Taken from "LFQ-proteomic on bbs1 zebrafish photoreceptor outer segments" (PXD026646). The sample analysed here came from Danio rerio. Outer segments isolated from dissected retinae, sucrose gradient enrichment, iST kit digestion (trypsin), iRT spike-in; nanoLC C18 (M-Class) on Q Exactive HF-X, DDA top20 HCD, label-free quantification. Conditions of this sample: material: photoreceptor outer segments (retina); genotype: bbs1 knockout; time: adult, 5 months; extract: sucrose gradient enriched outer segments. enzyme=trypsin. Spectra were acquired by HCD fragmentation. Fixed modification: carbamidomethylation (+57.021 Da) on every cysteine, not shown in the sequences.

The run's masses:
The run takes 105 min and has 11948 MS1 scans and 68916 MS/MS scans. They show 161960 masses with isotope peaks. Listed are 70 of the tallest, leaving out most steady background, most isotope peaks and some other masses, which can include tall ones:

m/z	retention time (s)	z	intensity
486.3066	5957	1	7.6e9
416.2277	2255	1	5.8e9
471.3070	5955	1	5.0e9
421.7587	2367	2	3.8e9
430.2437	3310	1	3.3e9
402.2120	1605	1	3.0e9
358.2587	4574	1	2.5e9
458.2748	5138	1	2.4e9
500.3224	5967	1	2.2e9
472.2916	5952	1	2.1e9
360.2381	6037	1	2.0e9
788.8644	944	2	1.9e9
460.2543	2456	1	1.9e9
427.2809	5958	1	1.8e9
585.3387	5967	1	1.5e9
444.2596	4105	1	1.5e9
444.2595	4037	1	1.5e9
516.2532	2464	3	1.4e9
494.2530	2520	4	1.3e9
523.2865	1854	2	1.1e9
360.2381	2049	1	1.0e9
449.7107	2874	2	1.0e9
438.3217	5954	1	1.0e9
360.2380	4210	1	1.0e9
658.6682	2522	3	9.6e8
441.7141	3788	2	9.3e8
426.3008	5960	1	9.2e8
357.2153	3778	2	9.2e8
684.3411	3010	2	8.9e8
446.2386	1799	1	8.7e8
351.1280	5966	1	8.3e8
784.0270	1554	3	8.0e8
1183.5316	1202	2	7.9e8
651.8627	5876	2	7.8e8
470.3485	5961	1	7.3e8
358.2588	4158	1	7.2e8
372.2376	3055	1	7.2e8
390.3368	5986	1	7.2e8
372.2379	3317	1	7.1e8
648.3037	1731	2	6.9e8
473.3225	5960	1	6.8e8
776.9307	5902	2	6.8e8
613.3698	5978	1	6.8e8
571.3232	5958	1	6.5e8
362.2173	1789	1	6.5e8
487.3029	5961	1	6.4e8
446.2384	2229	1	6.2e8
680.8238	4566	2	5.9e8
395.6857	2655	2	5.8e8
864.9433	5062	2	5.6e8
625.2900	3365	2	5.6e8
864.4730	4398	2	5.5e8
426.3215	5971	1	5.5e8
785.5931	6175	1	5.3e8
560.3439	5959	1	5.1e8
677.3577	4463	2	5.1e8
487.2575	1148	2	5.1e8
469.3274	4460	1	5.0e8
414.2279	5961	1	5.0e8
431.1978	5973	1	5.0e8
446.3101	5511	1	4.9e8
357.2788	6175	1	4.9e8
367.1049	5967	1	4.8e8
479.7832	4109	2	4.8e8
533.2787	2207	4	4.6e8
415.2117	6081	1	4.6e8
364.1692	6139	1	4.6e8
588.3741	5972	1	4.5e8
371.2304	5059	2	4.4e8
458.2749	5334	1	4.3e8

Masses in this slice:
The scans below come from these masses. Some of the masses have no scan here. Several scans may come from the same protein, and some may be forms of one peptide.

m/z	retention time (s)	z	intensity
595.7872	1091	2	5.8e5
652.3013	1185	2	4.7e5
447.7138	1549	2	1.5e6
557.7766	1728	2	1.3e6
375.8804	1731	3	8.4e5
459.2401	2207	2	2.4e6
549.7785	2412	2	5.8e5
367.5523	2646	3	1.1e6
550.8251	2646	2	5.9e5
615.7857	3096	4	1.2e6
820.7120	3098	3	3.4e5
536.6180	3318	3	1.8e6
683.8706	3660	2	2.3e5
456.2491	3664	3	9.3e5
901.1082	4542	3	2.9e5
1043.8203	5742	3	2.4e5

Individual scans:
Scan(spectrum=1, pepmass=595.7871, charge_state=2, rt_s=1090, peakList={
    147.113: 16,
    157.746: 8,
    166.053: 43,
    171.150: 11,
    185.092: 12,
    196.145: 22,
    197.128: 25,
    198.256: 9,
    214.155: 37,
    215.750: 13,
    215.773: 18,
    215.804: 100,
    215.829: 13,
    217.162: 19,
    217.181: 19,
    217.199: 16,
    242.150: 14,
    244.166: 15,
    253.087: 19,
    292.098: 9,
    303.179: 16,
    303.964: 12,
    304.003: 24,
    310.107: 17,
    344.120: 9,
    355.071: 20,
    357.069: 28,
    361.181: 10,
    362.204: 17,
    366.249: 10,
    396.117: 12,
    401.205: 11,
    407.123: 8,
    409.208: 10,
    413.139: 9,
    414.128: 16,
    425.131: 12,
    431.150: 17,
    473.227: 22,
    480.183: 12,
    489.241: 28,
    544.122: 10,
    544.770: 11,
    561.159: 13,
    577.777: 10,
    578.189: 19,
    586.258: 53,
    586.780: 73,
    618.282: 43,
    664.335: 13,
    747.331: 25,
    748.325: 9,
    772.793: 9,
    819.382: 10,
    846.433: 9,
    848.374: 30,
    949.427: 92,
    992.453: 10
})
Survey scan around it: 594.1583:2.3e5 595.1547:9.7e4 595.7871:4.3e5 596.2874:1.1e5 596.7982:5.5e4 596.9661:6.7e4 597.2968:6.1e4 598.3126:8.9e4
Best candidate: QITTEEGEQR, probability 0.99
Ion assignments: a_2 214.155, b_2 242.150, y_2 303.179, y_4 489.241, parent-H2O++ 586.780, y_5 618.282, y_6 747.331, y_7 848.374, y_8 949.427

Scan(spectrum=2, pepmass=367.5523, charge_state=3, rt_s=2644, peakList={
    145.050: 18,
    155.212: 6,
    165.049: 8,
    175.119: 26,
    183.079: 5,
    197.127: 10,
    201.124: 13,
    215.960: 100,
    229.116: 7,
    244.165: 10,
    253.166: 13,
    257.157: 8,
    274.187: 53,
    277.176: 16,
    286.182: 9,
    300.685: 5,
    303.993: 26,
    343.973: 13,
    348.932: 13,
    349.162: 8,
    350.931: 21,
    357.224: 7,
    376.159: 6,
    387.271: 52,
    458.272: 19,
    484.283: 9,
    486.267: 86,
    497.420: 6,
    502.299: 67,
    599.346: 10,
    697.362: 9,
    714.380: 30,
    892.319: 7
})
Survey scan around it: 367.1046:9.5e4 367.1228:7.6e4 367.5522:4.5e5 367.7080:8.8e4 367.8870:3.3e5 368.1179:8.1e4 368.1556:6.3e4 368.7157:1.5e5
Best candidate: LRSELDIVR, probability 0.90; else LRSELDLVR, probability 0.05
I/L variants: identical fragment masses.
Ion assignments for the leading candidate: y_1 175.119, int LD-CO 201.124, int LD 229.116, b_2-NH3 253.166, y_2-NH3 257.157, y_2 274.187, b_3 357.224, y_3 387.271, a_4 458.272, y_4-H2O 484.283, b_4 486.267, y_4 502.299, b_5 599.346, b_6 714.380

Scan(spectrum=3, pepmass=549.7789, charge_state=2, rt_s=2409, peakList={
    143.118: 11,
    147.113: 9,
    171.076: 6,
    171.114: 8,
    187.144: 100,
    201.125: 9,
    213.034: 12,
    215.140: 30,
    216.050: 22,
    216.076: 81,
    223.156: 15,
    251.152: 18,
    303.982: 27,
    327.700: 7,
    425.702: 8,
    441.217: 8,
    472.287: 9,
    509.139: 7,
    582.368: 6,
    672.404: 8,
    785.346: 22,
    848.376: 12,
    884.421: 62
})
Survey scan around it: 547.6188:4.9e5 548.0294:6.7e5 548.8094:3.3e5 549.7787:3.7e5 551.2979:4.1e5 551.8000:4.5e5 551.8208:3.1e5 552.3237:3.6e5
Best candidate: TIVTNEYMK, probability 0.95
Ion assignments: y_1 147.113, a_2 187.144, int VT 201.125, b_2 215.140, y_3 441.217, y_6 785.346, y_7 884.421

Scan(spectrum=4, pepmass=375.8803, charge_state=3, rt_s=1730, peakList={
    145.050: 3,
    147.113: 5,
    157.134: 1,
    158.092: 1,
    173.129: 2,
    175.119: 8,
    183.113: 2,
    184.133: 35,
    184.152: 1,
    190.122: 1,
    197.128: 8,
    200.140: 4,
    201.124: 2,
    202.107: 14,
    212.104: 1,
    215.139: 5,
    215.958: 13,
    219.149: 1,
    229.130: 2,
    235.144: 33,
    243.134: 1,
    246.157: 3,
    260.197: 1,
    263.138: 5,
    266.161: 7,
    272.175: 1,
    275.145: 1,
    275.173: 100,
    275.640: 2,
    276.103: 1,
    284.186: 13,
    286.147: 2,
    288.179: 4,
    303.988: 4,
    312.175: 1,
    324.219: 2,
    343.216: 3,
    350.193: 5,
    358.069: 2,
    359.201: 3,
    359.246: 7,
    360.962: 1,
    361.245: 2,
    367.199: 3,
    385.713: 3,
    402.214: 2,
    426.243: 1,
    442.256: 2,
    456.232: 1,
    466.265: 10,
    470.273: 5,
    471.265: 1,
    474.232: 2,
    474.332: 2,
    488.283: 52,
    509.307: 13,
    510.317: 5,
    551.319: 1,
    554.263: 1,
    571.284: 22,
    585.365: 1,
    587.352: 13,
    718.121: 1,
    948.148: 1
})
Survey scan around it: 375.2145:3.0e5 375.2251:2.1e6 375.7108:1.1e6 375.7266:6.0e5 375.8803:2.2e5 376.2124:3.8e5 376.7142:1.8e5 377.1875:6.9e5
Best candidate: ELLAKPDSPR, probability 0.90
Ion assignments: y_1-NH3 158.092, y_1 175.119, a_2 215.139, b_2 243.134, y_2 272.175, y_5++ 286.147, y_6++ 350.193, y_3 359.201, y_7++ 385.713, y_8++ 442.256, y_4 474.232, y_5-NH3 554.263, y_5 571.284

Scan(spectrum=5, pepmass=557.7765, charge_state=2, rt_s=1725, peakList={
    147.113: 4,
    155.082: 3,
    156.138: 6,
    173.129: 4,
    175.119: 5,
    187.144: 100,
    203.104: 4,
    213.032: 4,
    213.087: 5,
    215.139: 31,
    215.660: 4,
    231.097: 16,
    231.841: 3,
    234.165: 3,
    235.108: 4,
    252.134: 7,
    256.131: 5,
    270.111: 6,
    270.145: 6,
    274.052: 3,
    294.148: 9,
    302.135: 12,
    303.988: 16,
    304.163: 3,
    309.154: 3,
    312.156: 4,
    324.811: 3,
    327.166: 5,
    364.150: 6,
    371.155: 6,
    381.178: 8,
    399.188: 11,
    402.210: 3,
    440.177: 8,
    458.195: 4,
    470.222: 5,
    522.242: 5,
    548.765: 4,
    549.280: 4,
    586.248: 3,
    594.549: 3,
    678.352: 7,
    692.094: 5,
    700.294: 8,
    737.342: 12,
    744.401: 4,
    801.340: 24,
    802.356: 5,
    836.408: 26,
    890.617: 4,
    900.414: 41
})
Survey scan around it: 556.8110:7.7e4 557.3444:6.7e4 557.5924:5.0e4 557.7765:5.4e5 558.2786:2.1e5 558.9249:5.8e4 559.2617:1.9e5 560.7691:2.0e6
Against scan 3, this peptide measures about 16.00 Da heavier. The peaks in common include scan 3's b_2 and y_1. Moved by the same mass: that scan's y_6 to 801.340, y_7 to 900.414.
Best candidate: TIVTNEYM[+15.9949]K, probability 0.99
Ion assignments: y_1 147.113, a_2 187.144, b_2 215.139, y_2 294.148, y_3-NH3 440.177, parent-H2O++ 548.765, y_4 586.248, y_5 700.294, y_6-CH4SO 737.342, y_6 801.340, y_7 900.414

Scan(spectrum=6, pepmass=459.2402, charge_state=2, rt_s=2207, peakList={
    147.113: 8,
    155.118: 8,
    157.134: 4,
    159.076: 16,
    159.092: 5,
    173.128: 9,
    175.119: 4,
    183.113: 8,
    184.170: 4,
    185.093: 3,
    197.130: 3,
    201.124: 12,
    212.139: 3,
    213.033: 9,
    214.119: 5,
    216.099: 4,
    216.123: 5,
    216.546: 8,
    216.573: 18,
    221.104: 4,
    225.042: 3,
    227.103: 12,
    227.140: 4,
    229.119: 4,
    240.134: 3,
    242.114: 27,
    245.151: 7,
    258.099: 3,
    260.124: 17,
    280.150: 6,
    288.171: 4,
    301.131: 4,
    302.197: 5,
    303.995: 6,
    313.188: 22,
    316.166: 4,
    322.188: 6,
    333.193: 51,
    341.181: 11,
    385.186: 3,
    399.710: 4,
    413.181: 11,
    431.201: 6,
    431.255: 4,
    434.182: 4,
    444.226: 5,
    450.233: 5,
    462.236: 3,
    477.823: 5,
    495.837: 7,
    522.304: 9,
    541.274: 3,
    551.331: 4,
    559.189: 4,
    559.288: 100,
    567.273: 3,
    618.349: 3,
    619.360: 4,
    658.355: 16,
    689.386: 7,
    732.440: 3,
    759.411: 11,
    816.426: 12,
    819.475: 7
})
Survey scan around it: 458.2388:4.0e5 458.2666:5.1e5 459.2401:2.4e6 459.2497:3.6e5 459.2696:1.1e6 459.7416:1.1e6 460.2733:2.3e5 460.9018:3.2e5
Best candidate: TGTVPEWK, probability 0.99
Ion assignments: y_1 147.113, b_2 159.076, imm(W) 159.092, int TV-CO 173.128, int TV-H2O 183.113, int VP 197.130, int TV 201.124, int PE 227.103, b_3-H2O 242.114, b_3 260.124, y_4++ 280.150, y_2-NH3 316.166, y_2 333.193, b_4-H2O 341.181, y_7-H2O++ 399.710, int PEW 413.181, y_3-H2O 444.226, parent-H2O++ 450.233, y_3 462.236, y_4-H2O 541.274, y_4 559.288, b_6-H2O 567.273, y_5 658.355, y_6 759.411, y_7 816.426

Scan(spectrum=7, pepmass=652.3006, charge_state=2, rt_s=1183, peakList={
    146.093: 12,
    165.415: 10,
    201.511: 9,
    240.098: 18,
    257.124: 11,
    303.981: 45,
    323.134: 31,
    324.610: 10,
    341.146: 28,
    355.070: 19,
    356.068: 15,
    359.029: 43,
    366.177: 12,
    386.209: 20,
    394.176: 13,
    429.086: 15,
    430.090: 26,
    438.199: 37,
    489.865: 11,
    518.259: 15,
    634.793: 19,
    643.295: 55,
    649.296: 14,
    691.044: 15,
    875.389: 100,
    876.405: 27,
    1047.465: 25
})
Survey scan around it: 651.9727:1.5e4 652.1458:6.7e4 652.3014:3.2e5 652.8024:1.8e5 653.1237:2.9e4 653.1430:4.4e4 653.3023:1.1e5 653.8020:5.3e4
Best candidate: QQTAPEMDQQK, probability 0.90
Ion assignments: b_2-NH3 240.098, b_2 257.124, b_3-NH3 341.146, y_7++ 438.199, y_4 518.259, parent-H2O++ 643.295, y_5 649.296, y_7 875.389

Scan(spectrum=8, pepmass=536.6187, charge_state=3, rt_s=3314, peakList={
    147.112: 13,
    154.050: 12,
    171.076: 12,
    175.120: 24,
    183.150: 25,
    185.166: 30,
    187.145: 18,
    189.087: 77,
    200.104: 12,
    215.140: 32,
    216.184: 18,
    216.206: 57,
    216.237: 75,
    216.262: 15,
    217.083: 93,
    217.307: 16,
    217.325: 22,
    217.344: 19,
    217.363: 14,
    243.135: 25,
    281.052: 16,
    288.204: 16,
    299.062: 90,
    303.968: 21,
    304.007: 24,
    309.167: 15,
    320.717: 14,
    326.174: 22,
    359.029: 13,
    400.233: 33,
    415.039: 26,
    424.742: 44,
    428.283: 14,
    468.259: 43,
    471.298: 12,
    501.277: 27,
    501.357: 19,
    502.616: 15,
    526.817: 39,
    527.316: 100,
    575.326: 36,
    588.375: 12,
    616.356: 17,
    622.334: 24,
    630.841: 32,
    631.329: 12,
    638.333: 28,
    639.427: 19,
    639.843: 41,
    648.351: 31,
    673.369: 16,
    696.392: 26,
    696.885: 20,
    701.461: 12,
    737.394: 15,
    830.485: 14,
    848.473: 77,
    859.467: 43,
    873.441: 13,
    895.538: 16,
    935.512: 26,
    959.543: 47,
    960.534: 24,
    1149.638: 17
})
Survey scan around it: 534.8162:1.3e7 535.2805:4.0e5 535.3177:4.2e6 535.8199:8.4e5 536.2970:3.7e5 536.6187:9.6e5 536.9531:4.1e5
Best candidate: SELETLSPIHTPQR, probability 0.99
Ion assignments: y_1 175.120, a_2 189.087, b_2 217.083, y_3 400.233, y_7++ 424.742, y_8++ 468.259, y_4 501.277, y_10++ 575.326, y_11-H2O++ 630.841, y_11-NH3++ 631.329, y_5 638.333, y_11++ 639.843, y_12++ 696.392, y_7 848.473, y_8 935.512, y_10 1149.638

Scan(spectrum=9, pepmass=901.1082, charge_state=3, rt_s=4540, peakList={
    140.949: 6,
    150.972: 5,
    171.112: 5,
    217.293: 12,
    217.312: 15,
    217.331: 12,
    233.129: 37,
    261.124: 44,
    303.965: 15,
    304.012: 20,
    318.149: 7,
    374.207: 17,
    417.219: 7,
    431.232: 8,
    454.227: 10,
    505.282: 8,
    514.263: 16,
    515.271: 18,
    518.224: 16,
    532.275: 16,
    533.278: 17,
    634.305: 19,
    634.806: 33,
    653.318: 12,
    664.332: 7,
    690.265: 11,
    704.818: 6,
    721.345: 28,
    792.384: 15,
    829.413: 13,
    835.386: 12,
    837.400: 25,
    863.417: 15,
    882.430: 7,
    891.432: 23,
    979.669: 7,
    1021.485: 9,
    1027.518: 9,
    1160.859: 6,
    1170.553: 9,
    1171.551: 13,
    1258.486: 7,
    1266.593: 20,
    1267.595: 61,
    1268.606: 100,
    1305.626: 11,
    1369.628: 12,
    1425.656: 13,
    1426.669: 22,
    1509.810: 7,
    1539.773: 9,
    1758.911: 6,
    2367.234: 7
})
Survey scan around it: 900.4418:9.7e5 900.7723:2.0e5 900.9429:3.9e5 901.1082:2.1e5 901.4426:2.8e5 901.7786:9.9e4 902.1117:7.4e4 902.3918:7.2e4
Best candidate: AAEM[+15.9949]VPTLPTPPTDELSAAAGSSANASK as its M+1 isotope, probability 0.90
Ion assignments: b_5-CH4SO 454.227, b_5 518.224, y_7 664.332, y_8 721.345, y_9 792.384, b_8 829.413, y_18++ 837.400, y_10 863.417, y_12 1021.485, b_10 1027.518

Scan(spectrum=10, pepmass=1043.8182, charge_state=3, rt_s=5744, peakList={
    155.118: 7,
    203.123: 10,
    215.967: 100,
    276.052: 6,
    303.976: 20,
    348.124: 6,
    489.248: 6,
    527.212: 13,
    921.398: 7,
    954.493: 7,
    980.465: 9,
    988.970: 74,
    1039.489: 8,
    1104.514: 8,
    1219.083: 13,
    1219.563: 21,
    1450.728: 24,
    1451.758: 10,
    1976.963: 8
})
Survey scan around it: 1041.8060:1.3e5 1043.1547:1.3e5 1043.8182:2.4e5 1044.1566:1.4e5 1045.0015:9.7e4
Best candidate: VMSEMLTEMVPGQEDPSDHELLQELNR as its M+2 isotope, probability 0.60
Ion assignments: a_2 203.123, int MSE 348.124, int PGQED 527.212, b_8 921.398, y_17-NH3++ 980.465, y_17++ 988.970, y_21++ 1219.083, y_12 1450.728, y_17 1976.963

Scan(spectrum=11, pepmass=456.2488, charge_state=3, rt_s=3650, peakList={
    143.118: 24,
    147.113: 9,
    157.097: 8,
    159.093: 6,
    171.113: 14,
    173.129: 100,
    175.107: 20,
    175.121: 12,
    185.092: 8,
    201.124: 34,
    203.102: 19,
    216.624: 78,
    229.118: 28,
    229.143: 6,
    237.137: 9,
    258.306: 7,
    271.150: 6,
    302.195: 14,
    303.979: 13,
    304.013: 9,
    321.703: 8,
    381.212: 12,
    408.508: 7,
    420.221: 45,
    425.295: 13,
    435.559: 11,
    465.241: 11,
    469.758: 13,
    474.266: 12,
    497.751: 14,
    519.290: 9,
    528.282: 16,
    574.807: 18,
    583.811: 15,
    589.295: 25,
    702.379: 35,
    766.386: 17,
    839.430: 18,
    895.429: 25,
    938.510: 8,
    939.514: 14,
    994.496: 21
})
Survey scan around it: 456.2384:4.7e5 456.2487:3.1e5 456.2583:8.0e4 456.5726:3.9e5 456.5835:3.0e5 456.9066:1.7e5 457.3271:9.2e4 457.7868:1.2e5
Best candidate: TVEVVHIDIADR, probability 0.99
Ion assignments: a_2 173.129, y_1 175.121, b_2 201.124, int VE 229.118, int VH 237.137, y_7++ 420.221, y_8++ 469.758, y_4 474.266, y_9++ 519.290, y_10-H2O++ 574.807, y_10++ 583.811, y_5 589.295, y_6 702.379, y_7 839.430, y_8 938.510
Probable second peptide in the scan: TTGIVETHFSFK (3+), giving y_1 147.113, b_2 203.102, y_3 381.212, y_4 528.282, y_6 766.386, y_7 895.429, y_8 994.496

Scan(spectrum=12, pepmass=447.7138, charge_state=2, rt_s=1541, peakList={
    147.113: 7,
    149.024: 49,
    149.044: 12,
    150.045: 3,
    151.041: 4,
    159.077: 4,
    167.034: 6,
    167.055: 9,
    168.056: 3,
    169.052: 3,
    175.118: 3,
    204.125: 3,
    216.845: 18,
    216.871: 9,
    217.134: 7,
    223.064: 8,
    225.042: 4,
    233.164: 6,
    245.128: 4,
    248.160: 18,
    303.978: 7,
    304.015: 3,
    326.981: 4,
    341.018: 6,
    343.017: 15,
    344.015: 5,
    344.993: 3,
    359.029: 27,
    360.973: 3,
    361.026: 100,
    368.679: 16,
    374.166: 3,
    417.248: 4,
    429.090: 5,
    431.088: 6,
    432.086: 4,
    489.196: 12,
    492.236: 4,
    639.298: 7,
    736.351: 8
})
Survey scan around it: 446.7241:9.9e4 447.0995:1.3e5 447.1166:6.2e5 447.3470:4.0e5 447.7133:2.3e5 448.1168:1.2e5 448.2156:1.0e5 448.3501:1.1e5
Best candidate: SAPFEDTK, probability 0.98
Ion assignments: y_1 147.113, b_2 159.077, y_2 248.160, y_6++ 368.679, y_5 639.298, y_6 736.351

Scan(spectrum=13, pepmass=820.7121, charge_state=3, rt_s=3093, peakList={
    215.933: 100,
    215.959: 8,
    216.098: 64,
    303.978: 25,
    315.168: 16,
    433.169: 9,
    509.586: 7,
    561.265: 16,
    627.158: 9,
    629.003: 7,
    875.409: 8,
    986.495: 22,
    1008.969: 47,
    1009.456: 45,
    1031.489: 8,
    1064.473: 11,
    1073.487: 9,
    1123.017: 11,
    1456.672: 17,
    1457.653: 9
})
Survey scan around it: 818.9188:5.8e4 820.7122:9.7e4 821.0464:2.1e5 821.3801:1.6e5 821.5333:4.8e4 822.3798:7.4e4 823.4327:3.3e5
Best candidate: SQVEPGDYKPEEDPEIFHSEK, probability 0.90
Ion assignments: b_2 216.098, b_3 315.168, int PGDYK 561.265, y_8 986.495, y_17++ 1008.969, y_18-H2O++ 1064.473, y_18++ 1073.487, y_19++ 1123.017, y_12 1456.672

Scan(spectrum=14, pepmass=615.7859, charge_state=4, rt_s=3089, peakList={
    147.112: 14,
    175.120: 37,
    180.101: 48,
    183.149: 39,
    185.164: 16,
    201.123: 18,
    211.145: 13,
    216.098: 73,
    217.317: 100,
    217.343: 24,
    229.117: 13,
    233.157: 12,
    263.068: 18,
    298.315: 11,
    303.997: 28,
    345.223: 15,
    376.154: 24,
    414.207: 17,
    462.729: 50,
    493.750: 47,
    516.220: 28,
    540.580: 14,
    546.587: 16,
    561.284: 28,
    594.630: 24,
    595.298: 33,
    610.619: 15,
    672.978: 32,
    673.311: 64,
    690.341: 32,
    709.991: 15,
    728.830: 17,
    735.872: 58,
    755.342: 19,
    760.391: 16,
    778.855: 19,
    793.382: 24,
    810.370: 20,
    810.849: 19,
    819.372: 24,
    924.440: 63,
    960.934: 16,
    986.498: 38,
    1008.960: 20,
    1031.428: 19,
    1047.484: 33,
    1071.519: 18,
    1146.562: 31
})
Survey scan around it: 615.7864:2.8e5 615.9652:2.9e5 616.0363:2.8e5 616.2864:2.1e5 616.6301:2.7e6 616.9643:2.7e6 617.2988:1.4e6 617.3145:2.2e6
The same neutral mass as scan 13, at another charge and at about the same time. Shared peaks include that scan's b_2, y_8 and y_17++.
Best candidate: SQVEPGDYKPEEDPEIFHSEK, probability 0.90
Ion assignments: y_1 147.112, b_2 216.098, y_8++ 493.750, y_17+++ 672.978, y_17+++ M+1 673.311, y_12++ 728.830, y_6 760.391, y_8 986.498, y_17++ 1008.960

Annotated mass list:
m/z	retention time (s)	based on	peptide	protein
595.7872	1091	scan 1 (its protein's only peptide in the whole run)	QITTEEGEQR	rab41 (rests on one peptide)
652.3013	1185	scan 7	QQTAPEMDQQK	tom1l2b
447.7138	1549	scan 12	SAPFEDTK	tom1l2b
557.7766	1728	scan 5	TIVTNEYM[+15.9949]K	pitpnb
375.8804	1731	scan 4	ELLAKPDSPR	pitpnb
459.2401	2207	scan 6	TGTVPEWK	tom1l2b
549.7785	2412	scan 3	TIVTNEYMK	pitpnb
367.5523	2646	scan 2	LRSELDIVR	tom1l2b
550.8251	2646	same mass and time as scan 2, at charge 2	LRSELDIVR	tom1l2b
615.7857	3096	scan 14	SQVEPGDYKPEEDPEIFHSEK	pitpnb
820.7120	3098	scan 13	SQVEPGDYKPEEDPEIFHSEK	pitpnb
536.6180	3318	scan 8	SELETLSPIHTPQR	tom1l2b
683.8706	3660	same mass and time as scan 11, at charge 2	TVEVVHIDIADR	pitpnb
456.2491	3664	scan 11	TVEVVHIDIADR	pitpnb
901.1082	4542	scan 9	AAEM[+15.9949]VPTLPTPPTDELSAAAGSSANASK as its M+1 isotope	tom1l2b
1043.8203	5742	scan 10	VMSEMLTEMVPGQEDPSDHELLQELNR as its M+2 isotope (uncertain)	tom1l2b, if the peptide is right

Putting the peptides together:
- Scans 2, 6, 7, 8, 9 and 12: 6 peptides of TOM1-like protein 2 (tom1l2b, R4GEE3). These scans cover residues 154-178, 227-235, 409-424 and 485-512 of its 524 residues. Scan 10 may belong here too.
- Scans 3, 4, 5, 11, 13 and 14: 4 peptides of Phosphatidylinositol transfer protein beta isoform (pitpnb, F1QRW4). These scans cover residues 96-104, 135-167 and 180-189 of its 272 residues.